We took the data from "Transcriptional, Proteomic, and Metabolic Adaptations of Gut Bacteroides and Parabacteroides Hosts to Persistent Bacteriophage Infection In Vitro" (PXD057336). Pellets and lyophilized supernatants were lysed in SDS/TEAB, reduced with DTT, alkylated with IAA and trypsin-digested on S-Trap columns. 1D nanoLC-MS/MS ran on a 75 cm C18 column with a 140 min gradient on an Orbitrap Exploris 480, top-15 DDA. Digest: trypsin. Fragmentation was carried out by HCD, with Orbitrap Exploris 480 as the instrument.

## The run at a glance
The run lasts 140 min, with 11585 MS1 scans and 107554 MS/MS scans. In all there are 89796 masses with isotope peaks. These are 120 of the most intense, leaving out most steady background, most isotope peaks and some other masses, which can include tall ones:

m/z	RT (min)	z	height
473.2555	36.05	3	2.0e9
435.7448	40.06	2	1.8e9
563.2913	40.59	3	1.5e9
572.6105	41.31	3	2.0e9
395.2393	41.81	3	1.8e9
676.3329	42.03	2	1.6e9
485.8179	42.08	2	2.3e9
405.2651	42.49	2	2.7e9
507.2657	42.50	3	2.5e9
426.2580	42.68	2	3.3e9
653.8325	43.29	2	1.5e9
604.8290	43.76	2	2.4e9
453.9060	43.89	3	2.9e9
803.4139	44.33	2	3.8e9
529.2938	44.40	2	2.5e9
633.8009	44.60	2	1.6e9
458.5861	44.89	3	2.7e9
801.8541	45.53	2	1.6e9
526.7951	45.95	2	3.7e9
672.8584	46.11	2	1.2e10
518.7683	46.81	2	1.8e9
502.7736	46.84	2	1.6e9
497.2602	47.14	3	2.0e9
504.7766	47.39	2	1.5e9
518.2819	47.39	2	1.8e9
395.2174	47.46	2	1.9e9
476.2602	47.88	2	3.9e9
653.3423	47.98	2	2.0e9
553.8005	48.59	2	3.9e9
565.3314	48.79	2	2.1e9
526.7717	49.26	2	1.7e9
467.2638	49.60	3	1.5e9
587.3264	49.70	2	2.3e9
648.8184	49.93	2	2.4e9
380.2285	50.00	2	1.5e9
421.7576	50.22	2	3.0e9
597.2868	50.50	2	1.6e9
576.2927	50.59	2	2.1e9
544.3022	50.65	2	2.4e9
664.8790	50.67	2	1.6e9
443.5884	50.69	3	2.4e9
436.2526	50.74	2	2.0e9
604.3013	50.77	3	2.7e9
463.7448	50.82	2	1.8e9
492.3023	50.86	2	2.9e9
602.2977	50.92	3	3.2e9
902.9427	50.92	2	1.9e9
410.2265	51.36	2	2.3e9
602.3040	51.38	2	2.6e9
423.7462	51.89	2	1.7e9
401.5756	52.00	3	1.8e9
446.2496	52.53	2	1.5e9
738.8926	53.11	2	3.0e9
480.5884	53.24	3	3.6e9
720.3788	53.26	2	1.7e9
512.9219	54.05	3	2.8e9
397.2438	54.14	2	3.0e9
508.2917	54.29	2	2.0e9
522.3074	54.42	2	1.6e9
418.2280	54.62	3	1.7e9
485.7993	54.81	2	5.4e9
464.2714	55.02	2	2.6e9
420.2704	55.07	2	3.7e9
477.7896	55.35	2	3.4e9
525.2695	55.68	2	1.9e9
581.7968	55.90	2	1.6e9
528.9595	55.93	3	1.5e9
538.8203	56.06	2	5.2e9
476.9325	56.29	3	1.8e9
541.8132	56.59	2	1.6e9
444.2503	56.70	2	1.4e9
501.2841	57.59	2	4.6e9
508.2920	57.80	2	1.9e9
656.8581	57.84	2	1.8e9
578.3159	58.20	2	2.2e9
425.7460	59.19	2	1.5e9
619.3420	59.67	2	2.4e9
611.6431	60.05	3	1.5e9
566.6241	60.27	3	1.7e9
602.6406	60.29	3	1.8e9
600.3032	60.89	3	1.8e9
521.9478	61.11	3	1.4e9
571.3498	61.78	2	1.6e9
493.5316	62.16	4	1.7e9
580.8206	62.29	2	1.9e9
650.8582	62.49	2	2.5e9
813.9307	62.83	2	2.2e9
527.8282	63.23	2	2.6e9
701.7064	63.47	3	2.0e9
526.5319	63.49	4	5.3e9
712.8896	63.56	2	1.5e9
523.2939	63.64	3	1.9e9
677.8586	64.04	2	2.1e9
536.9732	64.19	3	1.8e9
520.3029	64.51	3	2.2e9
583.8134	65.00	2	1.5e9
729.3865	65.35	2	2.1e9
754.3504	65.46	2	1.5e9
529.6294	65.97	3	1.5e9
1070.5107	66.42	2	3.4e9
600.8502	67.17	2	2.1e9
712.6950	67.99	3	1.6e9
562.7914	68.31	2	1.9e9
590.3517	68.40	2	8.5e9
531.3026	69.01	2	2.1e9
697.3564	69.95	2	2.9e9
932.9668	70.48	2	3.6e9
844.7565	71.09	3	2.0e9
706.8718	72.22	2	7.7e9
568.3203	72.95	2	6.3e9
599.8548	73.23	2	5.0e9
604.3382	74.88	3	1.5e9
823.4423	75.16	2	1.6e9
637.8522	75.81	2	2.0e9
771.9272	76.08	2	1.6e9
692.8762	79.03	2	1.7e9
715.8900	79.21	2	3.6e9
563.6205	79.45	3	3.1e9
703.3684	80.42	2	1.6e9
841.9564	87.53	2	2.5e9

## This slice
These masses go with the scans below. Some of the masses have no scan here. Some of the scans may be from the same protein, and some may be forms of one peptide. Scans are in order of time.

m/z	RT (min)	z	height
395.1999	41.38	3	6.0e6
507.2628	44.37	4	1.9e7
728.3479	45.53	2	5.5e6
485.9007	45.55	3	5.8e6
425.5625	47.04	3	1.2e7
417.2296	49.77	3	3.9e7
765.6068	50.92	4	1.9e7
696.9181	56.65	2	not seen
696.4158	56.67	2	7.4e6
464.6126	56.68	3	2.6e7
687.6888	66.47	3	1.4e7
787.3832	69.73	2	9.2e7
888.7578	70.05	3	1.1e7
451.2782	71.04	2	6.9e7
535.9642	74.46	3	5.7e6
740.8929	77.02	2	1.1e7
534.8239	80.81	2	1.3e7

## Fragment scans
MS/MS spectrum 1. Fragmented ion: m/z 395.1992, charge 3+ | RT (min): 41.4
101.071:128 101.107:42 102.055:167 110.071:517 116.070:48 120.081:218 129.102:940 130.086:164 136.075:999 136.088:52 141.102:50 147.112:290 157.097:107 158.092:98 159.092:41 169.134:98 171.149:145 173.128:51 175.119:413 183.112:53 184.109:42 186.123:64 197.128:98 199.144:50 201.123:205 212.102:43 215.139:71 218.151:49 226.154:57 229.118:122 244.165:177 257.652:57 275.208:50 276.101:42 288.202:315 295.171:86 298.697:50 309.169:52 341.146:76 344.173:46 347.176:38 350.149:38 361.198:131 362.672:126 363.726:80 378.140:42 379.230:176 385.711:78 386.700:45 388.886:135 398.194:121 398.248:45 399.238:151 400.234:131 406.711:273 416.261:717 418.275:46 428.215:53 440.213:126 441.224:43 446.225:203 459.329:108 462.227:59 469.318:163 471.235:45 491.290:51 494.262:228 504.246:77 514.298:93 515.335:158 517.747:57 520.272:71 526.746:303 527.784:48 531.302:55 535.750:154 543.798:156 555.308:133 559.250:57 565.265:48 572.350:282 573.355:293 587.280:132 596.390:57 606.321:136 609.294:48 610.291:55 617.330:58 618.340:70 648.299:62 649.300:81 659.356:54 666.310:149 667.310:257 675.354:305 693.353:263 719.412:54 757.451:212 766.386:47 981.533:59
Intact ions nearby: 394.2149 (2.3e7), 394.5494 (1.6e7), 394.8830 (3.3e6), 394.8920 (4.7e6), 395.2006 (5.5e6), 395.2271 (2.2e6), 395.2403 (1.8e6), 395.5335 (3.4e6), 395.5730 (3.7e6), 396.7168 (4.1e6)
Proposed sequence: LEEHGSAVWR (confidence 0.99)
From: PqqD family protein (DWX27_04305, A0A415A8P1, Bacteroides intestinalis)
Fragment assignments: 102.055 [imm E], 110.071 [imm H], 158.092 [y1-NH3], 159.092 [imm W], 175.119 [y1], 215.139 [a2], 344.173 [y2-NH3], 361.198 [y2], 362.672 [b7²⁺], 398.194 [y7-NH3²⁺], 406.711 [y7²⁺], 462.227 [y8-H2O²⁺], 471.235 [y8²⁺], 526.746 [y9-H2O²⁺], 531.302 [y4], 535.750 [y9²⁺], 618.340 [y5], 675.354 [y6]
Probably co-isolated: KTSEYGVQLR/3 at m/z 394.22, with 288.202 [y2], 416.261 [y3], 446.225 [b4], 572.350 [y5], 666.310 [b6]

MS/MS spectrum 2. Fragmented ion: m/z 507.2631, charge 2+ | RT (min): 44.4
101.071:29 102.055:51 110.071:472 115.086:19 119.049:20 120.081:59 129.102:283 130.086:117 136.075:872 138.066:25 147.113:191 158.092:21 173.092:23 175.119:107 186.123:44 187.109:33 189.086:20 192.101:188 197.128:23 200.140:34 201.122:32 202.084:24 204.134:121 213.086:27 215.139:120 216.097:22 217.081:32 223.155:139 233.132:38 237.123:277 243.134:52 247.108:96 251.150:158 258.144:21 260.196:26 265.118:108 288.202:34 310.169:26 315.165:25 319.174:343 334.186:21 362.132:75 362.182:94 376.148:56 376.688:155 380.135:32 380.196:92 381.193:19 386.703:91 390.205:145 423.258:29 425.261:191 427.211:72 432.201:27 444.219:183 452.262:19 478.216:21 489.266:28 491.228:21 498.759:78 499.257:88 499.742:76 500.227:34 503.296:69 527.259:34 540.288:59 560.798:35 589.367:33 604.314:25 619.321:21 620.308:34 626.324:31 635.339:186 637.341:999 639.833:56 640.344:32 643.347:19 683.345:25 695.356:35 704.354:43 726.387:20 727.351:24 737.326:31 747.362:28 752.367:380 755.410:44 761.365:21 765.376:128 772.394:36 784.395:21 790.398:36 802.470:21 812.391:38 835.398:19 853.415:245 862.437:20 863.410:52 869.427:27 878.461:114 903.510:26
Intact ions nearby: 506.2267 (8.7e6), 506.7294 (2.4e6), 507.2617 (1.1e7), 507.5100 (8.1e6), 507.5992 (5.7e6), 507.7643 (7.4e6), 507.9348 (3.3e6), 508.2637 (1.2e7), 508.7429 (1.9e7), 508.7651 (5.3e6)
Proposed sequence: none found

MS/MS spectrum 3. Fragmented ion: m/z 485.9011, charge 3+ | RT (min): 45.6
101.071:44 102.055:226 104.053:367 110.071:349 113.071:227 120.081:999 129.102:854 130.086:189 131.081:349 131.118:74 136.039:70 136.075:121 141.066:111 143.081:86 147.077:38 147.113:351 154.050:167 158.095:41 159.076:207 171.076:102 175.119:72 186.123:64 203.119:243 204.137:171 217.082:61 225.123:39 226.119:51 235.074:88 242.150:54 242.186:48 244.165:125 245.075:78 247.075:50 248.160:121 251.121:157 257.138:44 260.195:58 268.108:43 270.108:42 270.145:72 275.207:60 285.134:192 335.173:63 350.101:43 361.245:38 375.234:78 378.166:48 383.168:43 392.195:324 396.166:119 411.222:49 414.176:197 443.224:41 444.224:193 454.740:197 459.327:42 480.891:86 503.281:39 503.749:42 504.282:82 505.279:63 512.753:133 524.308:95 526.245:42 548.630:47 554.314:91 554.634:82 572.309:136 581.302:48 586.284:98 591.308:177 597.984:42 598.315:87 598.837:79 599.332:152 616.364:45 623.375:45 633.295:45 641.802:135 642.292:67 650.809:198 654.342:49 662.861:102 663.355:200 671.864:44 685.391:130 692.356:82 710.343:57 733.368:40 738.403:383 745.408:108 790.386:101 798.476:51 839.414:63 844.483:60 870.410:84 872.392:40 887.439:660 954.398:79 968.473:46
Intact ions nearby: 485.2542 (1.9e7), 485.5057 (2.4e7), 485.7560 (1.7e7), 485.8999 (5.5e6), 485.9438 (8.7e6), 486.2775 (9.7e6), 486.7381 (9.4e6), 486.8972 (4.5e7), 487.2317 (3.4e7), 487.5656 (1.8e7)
Proposed sequence: MNNKEFTSELSR (confidence 0.99)
From: HU family DNA-binding protein (DW712_12785, A0A414LA55, Bacteroides intestinalis)
Fragment assignments: 102.055 [imm E], 104.053 [imm M], 120.081 [imm F], 158.095 [y1-NH3], 175.119 [y1], 375.234 [y3], 504.282 [y4], 591.308 [y5], 692.356 [y6], 968.473 [y8]
Probably co-isolated: GTEFHPGNNIGMGK/3 at m/z 486.90, with 147.113 [y1], 159.076 [b2], 335.173 [y3], 392.195 [y4], 505.279 [y5], 733.368 [y7], 790.386 [y8], 887.439 [y9], 954.398 [b9]

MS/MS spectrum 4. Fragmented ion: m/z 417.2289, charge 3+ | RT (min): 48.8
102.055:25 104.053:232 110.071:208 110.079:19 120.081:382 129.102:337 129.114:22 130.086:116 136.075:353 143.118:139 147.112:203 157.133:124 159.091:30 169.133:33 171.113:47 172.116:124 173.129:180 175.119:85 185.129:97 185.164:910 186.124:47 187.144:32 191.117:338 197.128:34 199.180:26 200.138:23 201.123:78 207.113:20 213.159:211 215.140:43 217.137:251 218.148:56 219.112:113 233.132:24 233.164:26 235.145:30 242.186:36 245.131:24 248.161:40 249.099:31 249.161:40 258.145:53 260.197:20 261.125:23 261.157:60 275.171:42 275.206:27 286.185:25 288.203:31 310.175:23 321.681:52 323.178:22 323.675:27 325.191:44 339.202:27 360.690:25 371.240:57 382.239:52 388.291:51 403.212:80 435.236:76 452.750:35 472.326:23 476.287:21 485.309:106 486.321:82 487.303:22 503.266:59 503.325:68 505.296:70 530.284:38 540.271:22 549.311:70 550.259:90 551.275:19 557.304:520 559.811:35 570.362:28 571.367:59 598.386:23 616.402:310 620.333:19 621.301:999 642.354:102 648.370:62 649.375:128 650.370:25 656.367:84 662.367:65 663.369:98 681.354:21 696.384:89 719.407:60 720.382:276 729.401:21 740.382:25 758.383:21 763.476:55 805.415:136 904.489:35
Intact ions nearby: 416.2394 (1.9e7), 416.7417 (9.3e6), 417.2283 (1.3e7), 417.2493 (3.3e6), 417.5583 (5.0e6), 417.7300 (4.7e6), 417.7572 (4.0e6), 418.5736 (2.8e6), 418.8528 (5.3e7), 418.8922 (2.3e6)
Proposed sequence: MLTVYHGSITK (confidence 0.90)
From: DUF3990 domain-containing protein (DWX27_17620, A0A3E4IKA0, Bacteroides intestinalis)
Fragment assignments: 104.053 [imm M], 110.071 [imm H], 129.102 [y1-H2O], 130.086 [y1-NH3], 136.075 [imm Y], 147.112 [y1], 217.137 [a2], 245.131 [b2], 248.161 [y2], 258.145 [internal-GSI], 321.681 [y6²⁺], 403.212 [y7²⁺], 452.750 [y8²⁺], 503.266 [y9²⁺], 505.296 [y5], 559.811 [y10²⁺], 642.354 [y6], 805.415 [y7], 904.489 [y8]

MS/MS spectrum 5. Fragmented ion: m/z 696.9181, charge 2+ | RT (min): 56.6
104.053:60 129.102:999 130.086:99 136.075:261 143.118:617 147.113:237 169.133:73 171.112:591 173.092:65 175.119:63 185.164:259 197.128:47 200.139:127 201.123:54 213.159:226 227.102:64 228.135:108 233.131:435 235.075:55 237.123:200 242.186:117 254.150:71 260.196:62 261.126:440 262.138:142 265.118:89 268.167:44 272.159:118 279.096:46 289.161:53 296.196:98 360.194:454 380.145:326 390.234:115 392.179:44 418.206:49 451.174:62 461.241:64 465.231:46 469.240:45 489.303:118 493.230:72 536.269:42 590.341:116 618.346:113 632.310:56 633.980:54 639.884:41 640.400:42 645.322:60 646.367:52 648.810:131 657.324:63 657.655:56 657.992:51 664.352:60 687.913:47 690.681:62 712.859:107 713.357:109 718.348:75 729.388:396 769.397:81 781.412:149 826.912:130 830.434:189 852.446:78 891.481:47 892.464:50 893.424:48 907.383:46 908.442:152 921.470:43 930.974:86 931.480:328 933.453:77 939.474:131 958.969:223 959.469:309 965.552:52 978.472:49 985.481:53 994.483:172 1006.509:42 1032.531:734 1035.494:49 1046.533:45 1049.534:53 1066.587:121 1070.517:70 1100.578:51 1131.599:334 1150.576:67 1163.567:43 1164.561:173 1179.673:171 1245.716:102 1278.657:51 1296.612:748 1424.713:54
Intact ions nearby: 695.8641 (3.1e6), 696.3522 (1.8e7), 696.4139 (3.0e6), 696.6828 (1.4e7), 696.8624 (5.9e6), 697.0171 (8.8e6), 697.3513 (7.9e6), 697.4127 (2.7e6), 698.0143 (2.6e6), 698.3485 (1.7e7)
Proposed sequence: LVLTYRPSTTLK as its M+1 isotope (confidence 0.90)
From: HU family DNA-binding protein (DW712_12785, A0A414LA55, Bacteroides intestinalis)
Fragment assignments: 129.102 [y1-H2O], 130.086 [y1-NH3], 136.075 [imm Y], 147.113 [y1], 185.164 [a2], 213.159 [b2], 242.186 [y2-H2O], 260.196 [y2], 590.341 [y10²⁺], 1066.587 [y9], 1179.673 [y10], 1245.716 [b11]

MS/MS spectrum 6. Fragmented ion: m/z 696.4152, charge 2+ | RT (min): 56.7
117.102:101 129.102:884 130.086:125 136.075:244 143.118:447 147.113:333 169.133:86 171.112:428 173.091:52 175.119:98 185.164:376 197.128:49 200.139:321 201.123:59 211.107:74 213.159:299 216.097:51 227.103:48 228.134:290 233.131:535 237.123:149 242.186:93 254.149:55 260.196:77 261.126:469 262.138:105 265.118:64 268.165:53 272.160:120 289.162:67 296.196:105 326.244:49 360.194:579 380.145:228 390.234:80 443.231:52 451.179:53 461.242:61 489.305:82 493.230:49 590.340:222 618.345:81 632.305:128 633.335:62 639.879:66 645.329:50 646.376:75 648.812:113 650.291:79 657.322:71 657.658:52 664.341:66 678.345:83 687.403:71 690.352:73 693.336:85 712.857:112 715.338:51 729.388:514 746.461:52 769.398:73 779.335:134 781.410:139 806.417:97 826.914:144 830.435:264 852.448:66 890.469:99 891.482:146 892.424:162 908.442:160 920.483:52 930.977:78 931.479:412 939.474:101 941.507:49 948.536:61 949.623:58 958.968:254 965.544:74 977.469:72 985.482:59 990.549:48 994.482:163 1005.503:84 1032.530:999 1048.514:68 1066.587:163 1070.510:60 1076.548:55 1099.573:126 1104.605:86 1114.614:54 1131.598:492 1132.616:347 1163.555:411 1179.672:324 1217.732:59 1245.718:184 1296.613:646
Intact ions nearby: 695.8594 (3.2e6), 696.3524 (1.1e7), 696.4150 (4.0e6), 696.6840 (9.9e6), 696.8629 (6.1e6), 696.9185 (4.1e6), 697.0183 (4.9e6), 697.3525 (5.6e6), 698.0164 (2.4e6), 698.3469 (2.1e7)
Proposed sequence: LVLTYRPSTTLK (confidence 0.99)
From: HU family DNA-binding protein (DW712_12785, A0A414LA55, Bacteroides intestinalis)
Fragment assignments: 129.102 [y1-H2O], 130.086 [y1-NH3], 136.075 [imm Y], 147.113 [y1], 185.164 [a2], 213.159 [b2], 242.186 [y2-H2O], 260.196 [y2], 326.244 [b3], 590.340 [y10²⁺], 639.879 [y11²⁺], 646.376 [y6], 746.461 [b6], 965.544 [y8], 1066.587 [y9], 1114.614 [b10-H2O], 1179.672 [y10], 1217.732 [a11], 1245.718 [b11]
Probably co-isolated: VATYDLKPEMSAYEVKDK/3 at m/z 696.35, with 171.112 [b2], 262.138 [y2], 272.160 [b3], 390.234 [y3], 489.305 [y4], 618.345 [y5], 781.410 [y6], 852.448 [y7], 939.474 [y8], 1296.613 [y11]

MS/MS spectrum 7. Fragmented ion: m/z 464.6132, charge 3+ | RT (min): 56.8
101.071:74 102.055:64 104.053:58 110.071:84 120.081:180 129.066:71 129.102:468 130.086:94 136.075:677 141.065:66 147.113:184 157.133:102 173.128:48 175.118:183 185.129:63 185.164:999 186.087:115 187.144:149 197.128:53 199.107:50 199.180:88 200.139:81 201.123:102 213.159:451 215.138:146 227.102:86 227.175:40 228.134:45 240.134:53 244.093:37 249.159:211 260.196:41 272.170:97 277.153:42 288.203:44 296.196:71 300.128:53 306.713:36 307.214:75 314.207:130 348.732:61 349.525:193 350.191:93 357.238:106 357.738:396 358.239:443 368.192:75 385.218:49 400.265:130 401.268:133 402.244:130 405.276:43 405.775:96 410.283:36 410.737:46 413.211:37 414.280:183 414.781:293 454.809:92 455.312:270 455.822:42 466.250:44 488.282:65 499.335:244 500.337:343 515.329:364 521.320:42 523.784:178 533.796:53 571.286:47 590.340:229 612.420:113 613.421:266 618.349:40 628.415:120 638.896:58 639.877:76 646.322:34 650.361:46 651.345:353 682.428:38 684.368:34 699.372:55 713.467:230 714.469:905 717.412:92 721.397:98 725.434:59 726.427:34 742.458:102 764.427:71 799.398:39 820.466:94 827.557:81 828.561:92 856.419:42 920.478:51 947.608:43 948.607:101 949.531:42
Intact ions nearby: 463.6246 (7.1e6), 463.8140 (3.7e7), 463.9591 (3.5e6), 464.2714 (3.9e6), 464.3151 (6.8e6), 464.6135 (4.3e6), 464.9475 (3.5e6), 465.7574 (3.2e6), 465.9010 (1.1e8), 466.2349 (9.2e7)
The same neutral mass as scan 6, in a different charge state and at about the same time. Shared peaks include that scan's b2, y1, y2, y10²⁺ and y11²⁺.
Proposed sequence: LVLTYRPSTTLK (confidence 0.90)
From: HU family DNA-binding protein (DW712_12785, A0A414LA55, Bacteroides intestinalis)
Fragment assignments: 129.102 [y1-H2O], 130.086 [y1-NH3], 136.075 [imm Y], 147.113 [y1], 185.164 [a2], 213.159 [b2], 260.196 [y2], 296.196 [internal-VLT-H2O], 314.207 [internal-VLT], 533.796 [y9²⁺], 590.340 [y10²⁺], 639.877 [y11²⁺]

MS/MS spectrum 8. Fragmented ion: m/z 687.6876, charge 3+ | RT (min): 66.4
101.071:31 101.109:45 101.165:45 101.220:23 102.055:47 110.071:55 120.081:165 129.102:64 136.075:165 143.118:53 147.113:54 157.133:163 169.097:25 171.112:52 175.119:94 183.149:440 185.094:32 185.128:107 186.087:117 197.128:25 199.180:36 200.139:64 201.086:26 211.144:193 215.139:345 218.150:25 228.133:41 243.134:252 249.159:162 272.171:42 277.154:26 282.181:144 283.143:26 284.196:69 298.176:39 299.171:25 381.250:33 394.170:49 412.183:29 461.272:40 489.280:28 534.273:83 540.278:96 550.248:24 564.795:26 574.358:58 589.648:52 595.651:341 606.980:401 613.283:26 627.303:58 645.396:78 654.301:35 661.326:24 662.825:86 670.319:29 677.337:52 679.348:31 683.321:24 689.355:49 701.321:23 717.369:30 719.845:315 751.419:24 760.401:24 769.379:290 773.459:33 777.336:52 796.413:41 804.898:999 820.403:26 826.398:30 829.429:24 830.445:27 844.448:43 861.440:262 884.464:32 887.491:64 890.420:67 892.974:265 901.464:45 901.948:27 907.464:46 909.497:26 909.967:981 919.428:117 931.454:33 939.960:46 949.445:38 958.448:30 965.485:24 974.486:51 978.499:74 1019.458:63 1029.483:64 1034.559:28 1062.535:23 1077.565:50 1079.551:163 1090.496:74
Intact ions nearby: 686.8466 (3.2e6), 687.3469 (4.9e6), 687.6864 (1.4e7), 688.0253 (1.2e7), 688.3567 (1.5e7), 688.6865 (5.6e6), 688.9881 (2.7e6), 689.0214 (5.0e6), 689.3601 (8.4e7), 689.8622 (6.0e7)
Proposed sequence: IEPIAVNAADRYAGMGGTVR (confidence 0.99)
From: Bifunctional metallophosphatase/5'-nucleotidase (DWX27_13730, A0AAQ0RSH0, Bacteroides intestinalis)
Fragment assignments: 102.055 [imm E], 136.075 [imm Y], 143.118 [internal-AV-CO], 171.112 [internal-AV], 175.119 [y1], 183.149 [internal-PI-CO], 186.087 [internal-NA], 211.144 [internal-PI], 215.139 [a2], 243.134 [b2], 282.181 [internal-PIA], 284.196 [internal-IAV], 381.250 [internal-PIAV], 489.280 [y5], 534.273 [y10²⁺], 606.980 [y18³⁺], 627.303 [y12²⁺], 662.825 [y13²⁺], 677.337 [y7], 719.845 [y14²⁺], 769.379 [y15²⁺], 804.898 [y16²⁺], 861.440 [y17²⁺], 909.967 [y18²⁺], 965.485 [y19-H2O²⁺], 974.486 [y19²⁺]
Probably co-isolated: ALADNKTDEAFNQALATAAK/3 at m/z 688.35, with 147.113 [y1], 185.128 [b2], 218.150 [y2], 461.272 [y5], 574.358 [y6], 645.396 [y7], 887.491 [y9], 958.448 [b9], 1029.483 [b10], 1034.559 [y10]

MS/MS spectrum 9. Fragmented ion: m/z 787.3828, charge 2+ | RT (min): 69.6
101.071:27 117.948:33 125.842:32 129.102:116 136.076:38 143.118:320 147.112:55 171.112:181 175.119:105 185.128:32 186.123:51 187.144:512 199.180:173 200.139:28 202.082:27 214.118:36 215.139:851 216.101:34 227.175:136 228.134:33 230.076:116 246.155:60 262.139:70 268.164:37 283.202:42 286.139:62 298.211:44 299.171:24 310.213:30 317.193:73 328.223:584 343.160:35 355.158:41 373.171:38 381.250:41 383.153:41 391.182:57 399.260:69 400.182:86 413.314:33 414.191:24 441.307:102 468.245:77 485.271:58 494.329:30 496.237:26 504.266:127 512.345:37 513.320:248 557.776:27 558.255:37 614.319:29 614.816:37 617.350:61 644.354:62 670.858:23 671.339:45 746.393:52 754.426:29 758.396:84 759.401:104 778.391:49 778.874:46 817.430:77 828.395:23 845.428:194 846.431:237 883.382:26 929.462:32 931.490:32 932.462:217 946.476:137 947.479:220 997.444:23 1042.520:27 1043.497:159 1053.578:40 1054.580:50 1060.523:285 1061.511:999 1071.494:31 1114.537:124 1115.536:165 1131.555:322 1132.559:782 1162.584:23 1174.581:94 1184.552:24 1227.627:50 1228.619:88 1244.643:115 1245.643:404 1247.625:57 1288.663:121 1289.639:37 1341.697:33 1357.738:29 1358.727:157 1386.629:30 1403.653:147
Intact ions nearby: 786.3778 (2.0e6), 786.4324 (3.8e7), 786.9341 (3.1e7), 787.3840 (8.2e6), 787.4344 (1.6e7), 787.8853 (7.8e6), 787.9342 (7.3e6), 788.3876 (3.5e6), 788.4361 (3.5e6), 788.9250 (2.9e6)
Proposed sequence: AVDNIEDAEILEDK (confidence 0.50); or AVDNIEDAEIIEDK (confidence 0.50)
The sequence fits with Ile and with Leu.
From: Acid-resistance membrane protein (BILFYP9_02141, A0A6N2UKR1, Bacteroides intestinalis)
Fragment assignments for the first candidate: 129.102 [y1-H2O], 143.118 [a2], 147.112 [y1], 171.112 [b2], 262.139 [y2], 286.139 [b3], 343.160 [internal-DNI], 373.171 [y3-H2O], 383.153 [b4-NH3], 391.182 [y3], 400.182 [b4], 496.237 [b5-NH3], 504.266 [y4], 617.350 [y5], 746.393 [y6], 778.874 [prec-NH3²⁺], 817.430 [y7], 932.462 [y8], 1043.497 [y9-H2O], 1174.581 [y10], 1386.629 [y12-NH3], 1403.653 [y12]
Probably co-isolated: TIIIANTSNMPVAAR/2 at m/z 786.43, with 175.119 [y1], 215.139 [b2], 246.155 [y2], 317.193 [y3], 328.223 [b3], 441.307 [b4], 512.345 [b5], 644.354 [y6], 758.396 [y7], 845.428 [y8], 946.476 [y9], 1060.523 [y10], 1131.555 [y11], 1244.643 [y12]

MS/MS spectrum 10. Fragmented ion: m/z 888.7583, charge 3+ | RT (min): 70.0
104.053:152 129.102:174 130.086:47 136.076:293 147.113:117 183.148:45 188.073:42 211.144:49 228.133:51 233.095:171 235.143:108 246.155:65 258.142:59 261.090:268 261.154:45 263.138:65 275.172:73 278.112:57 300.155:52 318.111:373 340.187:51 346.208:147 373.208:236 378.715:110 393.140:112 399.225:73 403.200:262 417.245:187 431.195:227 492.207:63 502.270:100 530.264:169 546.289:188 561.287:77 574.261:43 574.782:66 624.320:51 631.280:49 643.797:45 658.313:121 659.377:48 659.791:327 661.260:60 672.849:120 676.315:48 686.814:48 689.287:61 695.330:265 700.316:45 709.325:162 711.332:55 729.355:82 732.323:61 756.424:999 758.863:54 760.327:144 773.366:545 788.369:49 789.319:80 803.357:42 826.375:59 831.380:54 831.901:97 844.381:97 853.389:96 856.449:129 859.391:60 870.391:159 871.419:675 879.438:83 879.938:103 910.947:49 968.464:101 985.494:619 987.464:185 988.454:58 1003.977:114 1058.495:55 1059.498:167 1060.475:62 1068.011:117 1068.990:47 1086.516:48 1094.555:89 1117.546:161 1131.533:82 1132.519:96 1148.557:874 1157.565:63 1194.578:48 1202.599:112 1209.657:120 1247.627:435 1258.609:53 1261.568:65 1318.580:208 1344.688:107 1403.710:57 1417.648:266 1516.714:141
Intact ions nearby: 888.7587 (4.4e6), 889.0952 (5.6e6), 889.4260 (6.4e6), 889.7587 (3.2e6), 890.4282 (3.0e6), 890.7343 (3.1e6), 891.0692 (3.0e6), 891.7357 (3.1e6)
Proposed sequence: MEGLVQADKC(+57.02)EGVVYNDPIEAAQK (confidence 0.99)
From: Bifunctional metallophosphatase/5'-nucleotidase (DWX27_13730, A0AAQ0RSH0, Bacteroides intestinalis)
Fragment assignments: 104.053 [imm M], 129.102 [y1-H2O], 130.086 [y1-NH3], 136.076 [imm Y], 147.113 [y1], 183.148 [internal-PI-CO], 211.144 [internal-PI], 228.133 [internal-VQ], 233.095 [a2], 235.143 [internal-VY-CO], 258.142 [y2-NH3], 261.090 [b2], 263.138 [internal-VY], 275.172 [y2], 278.112 [internal-YN], 300.155 [internal-EGL], 318.111 [b3], 340.187 [internal-PIE], 346.208 [y3], 378.715 [y7²⁺], 393.140 [internal-YND], 399.225 [internal-EGLV], 403.200 [a4], 417.245 [y4], 431.195 [b4], 492.207 [internal-VYND], 502.270 [a5], 530.264 [b5], 546.289 [y5], 574.782 [y10²⁺], 624.320 [y11²⁺], 631.280 [b11²⁺], 658.313 [b6], 659.377 [y6], 659.791 [b12²⁺], 700.316 [b13-H2O²⁺], 709.325 [b13²⁺], 729.355 [b7], 756.424 [y7], 758.863 [b14²⁺], 826.375 [b8-H2O], 831.380 [b15-H2O²⁺], 844.381 [b8], 910.947 [y16²⁺], 968.464 [y17²⁺], 985.494 [y9], 1003.977 [y18²⁺], 1059.498 [y19-NH3²⁺], 1068.011 [y19²⁺], 1117.546 [y20²⁺], 1131.533 [y10-NH3], 1132.519 [b10], 1148.557 [y10], 1202.599 [y22²⁺], 1247.627 [y11], 1258.609 [y23-NH3²⁺], 1261.568 [b11], 1318.580 [b12], 1403.710 [y13], 1417.648 [b13], 1516.714 [b14]

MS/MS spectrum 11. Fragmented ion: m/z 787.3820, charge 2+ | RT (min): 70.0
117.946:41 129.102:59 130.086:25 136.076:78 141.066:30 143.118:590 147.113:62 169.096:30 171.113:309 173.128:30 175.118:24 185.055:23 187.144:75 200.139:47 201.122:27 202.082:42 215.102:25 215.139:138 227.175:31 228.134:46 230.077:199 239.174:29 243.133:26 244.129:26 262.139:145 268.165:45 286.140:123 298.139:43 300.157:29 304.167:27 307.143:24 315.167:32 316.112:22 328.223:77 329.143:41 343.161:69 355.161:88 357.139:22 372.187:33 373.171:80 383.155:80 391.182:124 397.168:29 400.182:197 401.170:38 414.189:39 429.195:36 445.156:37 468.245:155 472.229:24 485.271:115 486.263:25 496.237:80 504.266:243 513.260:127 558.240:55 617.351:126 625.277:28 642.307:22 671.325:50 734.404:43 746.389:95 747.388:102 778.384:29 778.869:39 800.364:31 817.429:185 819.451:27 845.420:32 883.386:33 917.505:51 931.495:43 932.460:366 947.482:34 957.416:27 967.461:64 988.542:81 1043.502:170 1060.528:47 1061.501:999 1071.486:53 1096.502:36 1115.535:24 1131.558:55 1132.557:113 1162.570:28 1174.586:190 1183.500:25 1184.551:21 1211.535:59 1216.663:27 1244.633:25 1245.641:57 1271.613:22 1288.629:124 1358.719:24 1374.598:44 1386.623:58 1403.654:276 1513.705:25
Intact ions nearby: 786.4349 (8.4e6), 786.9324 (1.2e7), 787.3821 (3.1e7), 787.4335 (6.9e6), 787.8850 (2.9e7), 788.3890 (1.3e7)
Proposed sequence: AVDNIEDAEILEDK (confidence 0.50); or AVDNIEDAEIIEDK (confidence 0.50)
The sequence fits with Ile and with Leu.
From: Acid-resistance membrane protein (BILFYP9_02141, A0A6N2UKR1, Bacteroides intestinalis)
Fragment assignments for the first candidate: 129.102 [y1-H2O], 130.086 [y1-NH3], 143.118 [a2], 147.113 [y1], 171.113 [b2], 200.139 [internal-NI-CO], 202.082 [internal-DN-CO], 215.102 [internal-VD], 215.139 [internal-IE-CO], 227.175 [internal-IL], 228.134 [internal-NI], 230.077 [internal-DN], 243.133 [internal-IE], 244.129 [y2-H2O], 262.139 [y2], 286.140 [b3], 316.112 [internal-EDA], 329.143 [internal-VDN], 343.161 [internal-DNI], 372.187 [a4], 373.171 [y3-H2O], 383.155 [b4-NH3], 391.182 [y3], 400.182 [b4], 429.195 [internal-IEDA], 445.156 [internal-EDAE], 496.237 [b5-NH3], 504.266 [y4], 617.351 [y5], 625.277 [b6-NH3], 642.307 [b6], 746.389 [y6], 778.384 [prec-H2O²⁺], 778.869 [prec-NH3²⁺], 817.429 [y7], 932.460 [y8], 957.416 [b9], 1061.501 [y9], 1174.586 [y10], 1288.629 [y11], 1386.623 [y12-NH3], 1403.654 [y12]

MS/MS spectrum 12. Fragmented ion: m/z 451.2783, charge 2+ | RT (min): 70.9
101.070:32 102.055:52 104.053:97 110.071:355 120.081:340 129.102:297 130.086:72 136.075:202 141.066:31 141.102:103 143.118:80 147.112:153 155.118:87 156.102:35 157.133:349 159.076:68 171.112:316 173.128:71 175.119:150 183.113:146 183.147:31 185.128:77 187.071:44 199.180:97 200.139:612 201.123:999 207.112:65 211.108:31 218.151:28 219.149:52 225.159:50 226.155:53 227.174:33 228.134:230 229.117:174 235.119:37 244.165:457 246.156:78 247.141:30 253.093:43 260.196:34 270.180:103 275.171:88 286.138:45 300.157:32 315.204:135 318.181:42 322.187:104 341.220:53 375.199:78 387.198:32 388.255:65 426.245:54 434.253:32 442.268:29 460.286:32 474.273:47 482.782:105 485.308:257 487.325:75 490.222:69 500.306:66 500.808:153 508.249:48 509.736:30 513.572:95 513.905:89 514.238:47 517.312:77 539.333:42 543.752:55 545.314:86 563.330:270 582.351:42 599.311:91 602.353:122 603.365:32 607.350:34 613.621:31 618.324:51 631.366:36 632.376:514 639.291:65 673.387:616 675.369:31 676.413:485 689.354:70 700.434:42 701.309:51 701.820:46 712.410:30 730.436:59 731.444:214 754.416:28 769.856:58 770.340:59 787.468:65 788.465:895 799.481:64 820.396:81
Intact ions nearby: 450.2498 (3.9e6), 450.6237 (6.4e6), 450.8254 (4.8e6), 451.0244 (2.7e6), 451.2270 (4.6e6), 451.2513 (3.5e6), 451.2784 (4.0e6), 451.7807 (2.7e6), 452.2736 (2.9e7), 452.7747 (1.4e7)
Proposed sequence: IGVFGLAPK (confidence 0.99)
From: Bifunctional metallophosphatase/5'-nucleotidase (DWX27_13730, A0AAQ0RSH0, Bacteroides intestinalis)
Fragment assignments: 120.081 [imm F], 129.102 [y1-H2O], 130.086 [y1-NH3], 143.118 [a2], 147.112 [y1], 171.112 [b2], 226.155 [y2-H2O], 244.165 [y2], 270.180 [b3], 315.204 [y3], 318.181 [internal-FGL], 442.268 [prec-H2O²⁺], 474.273 [b5], 485.308 [y5], 632.376 [y6], 731.444 [y7], 788.465 [y8]
Probably co-isolated: ALNLDAIHDTVHEMAKDEAR/5 at m/z 450.62, with 175.119 [y1], 185.128 [b2], 246.156 [y2], 375.199 [y3], 490.222 [y4], 618.324 [y5], 689.354 [y6], 820.396 [y7]

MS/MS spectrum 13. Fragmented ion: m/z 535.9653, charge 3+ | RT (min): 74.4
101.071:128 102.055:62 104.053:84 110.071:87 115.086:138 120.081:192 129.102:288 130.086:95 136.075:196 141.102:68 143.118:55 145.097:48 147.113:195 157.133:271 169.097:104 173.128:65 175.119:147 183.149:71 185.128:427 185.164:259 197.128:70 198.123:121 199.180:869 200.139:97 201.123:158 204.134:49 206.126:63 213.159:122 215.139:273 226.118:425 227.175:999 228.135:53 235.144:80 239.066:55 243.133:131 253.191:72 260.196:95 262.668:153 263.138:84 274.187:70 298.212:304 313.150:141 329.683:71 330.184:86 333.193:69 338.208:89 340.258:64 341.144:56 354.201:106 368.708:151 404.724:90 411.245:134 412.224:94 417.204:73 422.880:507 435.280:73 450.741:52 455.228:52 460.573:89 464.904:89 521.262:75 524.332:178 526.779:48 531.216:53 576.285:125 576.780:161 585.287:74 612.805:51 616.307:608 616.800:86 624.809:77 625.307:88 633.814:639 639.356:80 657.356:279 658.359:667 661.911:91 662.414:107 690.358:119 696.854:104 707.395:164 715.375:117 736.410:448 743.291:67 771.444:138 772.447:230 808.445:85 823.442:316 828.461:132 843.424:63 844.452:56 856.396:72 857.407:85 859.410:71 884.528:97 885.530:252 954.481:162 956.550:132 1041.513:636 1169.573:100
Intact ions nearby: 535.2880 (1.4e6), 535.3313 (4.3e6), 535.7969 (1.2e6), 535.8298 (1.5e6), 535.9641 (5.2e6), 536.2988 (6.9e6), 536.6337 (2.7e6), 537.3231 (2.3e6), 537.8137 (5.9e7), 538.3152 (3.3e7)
Proposed sequence: LLLPQSMSPDIHVR (confidence 0.99)
From: PqqD family protein (DWX27_04305, A0A415A8P1, Bacteroides intestinalis)
Fragment assignments: 101.071 [imm Q], 104.053 [imm M], 110.071 [imm H], 175.119 [y1], 199.180 [a2], 206.126 [y3²⁺], 227.175 [b2], 262.668 [y4²⁺], 274.187 [y2], 313.150 [internal-PQS], 340.258 [b3], 368.708 [y6²⁺], 411.245 [y3], 412.224 [y7²⁺], 422.880 [y11³⁺], 460.573 [y12³⁺], 521.262 [y9²⁺], 524.332 [y4], 576.285 [y10-H2O²⁺], 576.780 [y10-NH3²⁺], 585.287 [y10²⁺], 624.809 [y11-H2O²⁺], 625.307 [y11-NH3²⁺], 633.814 [y11²⁺], 639.356 [y5], 690.358 [y12²⁺], 736.410 [y6], 823.442 [y7], 954.481 [y8], 1041.513 [y9], 1169.573 [y10]

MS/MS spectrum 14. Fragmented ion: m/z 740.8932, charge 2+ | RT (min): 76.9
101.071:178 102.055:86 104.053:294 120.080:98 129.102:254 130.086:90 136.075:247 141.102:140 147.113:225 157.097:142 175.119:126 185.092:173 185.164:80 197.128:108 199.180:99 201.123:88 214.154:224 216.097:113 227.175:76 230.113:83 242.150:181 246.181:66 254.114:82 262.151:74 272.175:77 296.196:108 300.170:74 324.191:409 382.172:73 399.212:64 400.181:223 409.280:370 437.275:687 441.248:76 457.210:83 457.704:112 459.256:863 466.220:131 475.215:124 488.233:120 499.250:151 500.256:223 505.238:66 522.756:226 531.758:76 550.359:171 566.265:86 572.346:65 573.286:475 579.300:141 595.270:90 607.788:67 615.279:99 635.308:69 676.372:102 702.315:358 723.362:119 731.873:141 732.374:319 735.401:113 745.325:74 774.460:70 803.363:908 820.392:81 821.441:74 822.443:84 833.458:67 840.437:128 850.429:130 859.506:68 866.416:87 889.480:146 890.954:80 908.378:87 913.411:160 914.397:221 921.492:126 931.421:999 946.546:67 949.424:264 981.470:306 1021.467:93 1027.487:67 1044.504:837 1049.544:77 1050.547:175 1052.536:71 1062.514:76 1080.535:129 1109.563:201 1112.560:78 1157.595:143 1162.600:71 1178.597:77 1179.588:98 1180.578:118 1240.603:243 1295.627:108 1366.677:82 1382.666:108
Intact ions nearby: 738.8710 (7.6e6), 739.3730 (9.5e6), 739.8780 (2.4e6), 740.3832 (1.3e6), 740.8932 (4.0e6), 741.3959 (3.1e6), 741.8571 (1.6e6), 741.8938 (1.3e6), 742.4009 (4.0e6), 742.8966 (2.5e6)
Proposed sequence: (-17.03)-QLVILQTSDTHSR (confidence 0.99)
From: Bifunctional metallophosphatase/5'-nucleotidase (DWX27_13730, A0AAQ0RSH0, Bacteroides intestinalis)
Fragment assignments: 101.071 [imm Q], 175.119 [y1], 197.128 [a2], 199.180 [internal-IL-CO], 227.175 [internal-IL], 230.113 [internal-QT], 262.151 [y2], 296.196 [a3], 324.191 [b3], 399.212 [y3], 409.280 [a4], 437.275 [b4], 457.210 [y8-H2O²⁺], 457.704 [y8-NH3²⁺], 500.256 [y4], 522.756 [y9²⁺], 550.359 [b5], 579.300 [y10²⁺], 615.279 [y5], 676.372 [y12-H2O²⁺], 702.315 [y6], 732.374 [prec-NH3²⁺], 803.363 [y7], 913.411 [y8-H2O], 914.397 [y8-NH3], 931.421 [y8], 1027.487 [y9-NH3], 1044.504 [y9], 1157.595 [y10]
Probably co-isolated: QIMGYDGQVMLVK/2 at m/z 741.38, with 147.113 [y1], 242.150 [b2], 246.181 [y2], 889.480 [y8], 1052.536 [y9], 1109.563 [y10], 1240.603 [y11]

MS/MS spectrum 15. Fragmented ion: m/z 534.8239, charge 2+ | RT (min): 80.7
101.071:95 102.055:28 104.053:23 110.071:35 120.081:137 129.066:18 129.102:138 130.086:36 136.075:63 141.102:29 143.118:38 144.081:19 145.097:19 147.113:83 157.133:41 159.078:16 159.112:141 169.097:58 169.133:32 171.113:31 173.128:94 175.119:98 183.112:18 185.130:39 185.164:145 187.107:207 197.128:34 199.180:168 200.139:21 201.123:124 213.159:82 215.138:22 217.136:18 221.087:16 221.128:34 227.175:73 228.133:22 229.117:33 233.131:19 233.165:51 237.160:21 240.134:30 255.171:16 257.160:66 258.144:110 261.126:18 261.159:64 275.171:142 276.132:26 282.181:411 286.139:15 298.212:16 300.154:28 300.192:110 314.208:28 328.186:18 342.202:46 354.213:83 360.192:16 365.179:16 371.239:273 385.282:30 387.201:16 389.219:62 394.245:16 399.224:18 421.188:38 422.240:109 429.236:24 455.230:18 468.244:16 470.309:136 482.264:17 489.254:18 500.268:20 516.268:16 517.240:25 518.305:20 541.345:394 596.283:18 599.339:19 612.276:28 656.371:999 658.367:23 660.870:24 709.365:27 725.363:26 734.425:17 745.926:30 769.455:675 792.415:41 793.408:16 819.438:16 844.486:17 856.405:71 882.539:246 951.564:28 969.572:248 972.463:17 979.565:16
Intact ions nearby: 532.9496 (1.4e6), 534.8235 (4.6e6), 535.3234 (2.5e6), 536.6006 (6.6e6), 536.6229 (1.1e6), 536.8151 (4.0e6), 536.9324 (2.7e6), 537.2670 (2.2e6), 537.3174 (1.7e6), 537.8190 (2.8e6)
Proposed sequence: VSLLDAVPVR (confidence 0.99)
From: PqqD family protein (DWX27_04305, A0A415A8P1, Bacteroides intestinalis)
Fragment assignments: 143.118 [internal-AV-CO], 159.112 [a2], 169.097 [b2-H2O], 169.133 [internal-VP-CO], 171.113 [internal-AV], 173.128 [internal-SL-CO], 175.119 [y1], 183.112 [internal-SL-H2O], 187.107 [b2], 197.128 [internal-VP], 199.180 [internal-LL-CO], 201.123 [internal-SL], 227.175 [internal-LL], 229.117 [internal-LD], 257.160 [y2-NH3], 282.181 [b3-H2O], 286.139 [internal-DAV], 300.154 [internal-LDA], 300.192 [b3], 314.208 [internal-SLL], 342.202 [internal-LLD], 354.213 [y3-NH3], 371.239 [y3], 399.224 [internal-LDAV], 429.236 [internal-SLLD], 470.309 [y4], 541.345 [y5], 599.339 [b6], 656.371 [y6], 769.455 [y7], 882.539 [y8], 951.564 [y9-H2O], 969.572 [y9]

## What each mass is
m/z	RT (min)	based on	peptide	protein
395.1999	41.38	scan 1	LEEHGSAVWR	PqqD family protein (A0A415A8P1)
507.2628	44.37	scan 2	unknown	-
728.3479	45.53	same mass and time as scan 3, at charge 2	MNNKEFTSELSR	HU family DNA-binding protein (A0A414LA55)
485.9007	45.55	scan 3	MNNKEFTSELSR	HU family DNA-binding protein (A0A414LA55)
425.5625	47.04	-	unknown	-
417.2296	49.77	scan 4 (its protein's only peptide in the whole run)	MLTVYHGSITK	DUF3990 domain-containing protein (A0A3E4IKA0) (rests on one peptide)
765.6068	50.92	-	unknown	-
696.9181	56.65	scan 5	LVLTYRPSTTLK as its M+1 isotope	HU family DNA-binding protein (A0A414LA55)
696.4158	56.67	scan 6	LVLTYRPSTTLK	HU family DNA-binding protein (A0A414LA55)
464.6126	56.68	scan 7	LVLTYRPSTTLK	HU family DNA-binding protein (A0A414LA55)
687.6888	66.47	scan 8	IEPIAVNAADRYAGMGGTVR	Bifunctional metallophosphatase/5'-nucleotidase (A0AAQ0RSH0)
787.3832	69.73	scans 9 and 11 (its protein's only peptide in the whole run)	AVDNIEDAEILEDK (I or L uncertain)	Acid-resistance membrane protein (A0A6N2UKR1) (rests on one peptide)
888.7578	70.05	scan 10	MEGLVQADKC(+57.02)EGVVYNDPIEAAQK	Bifunctional metallophosphatase/5'-nucleotidase (A0AAQ0RSH0)
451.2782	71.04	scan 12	IGVFGLAPK	Bifunctional metallophosphatase/5'-nucleotidase (A0AAQ0RSH0)
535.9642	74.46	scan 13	LLLPQSMSPDIHVR	PqqD family protein (A0A415A8P1)
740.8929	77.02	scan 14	(-17.03)-QLVILQTSDTHSR	Bifunctional metallophosphatase/5'-nucleotidase (A0AAQ0RSH0)
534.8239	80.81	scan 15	VSLLDAVPVR	PqqD family protein (A0A415A8P1)

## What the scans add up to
- Scans 1, 13 and 15: 3 peptides of PqqD family protein (DWX27_04305, A0A415A8P1, Bacteroides intestinalis). These scans cover residues 8-17 and 45-68 of its 117 residues.
- Scans 3, 5, 6 and 7: 2 peptides of HU family DNA-binding protein (DW712_12785, A0A414LA55, Bacteroides intestinalis). These scans cover residues 1-12 and 75-86 of its 90 residues.
- Scans 8, 10, 12 and 14: 4 peptides of Bifunctional metallophosphatase/5'-nucleotidase (DWX27_13730, A0AAQ0RSH0, Bacteroides intestinalis). These scans cover residues 44-76 and 180-212 of its 300 residues.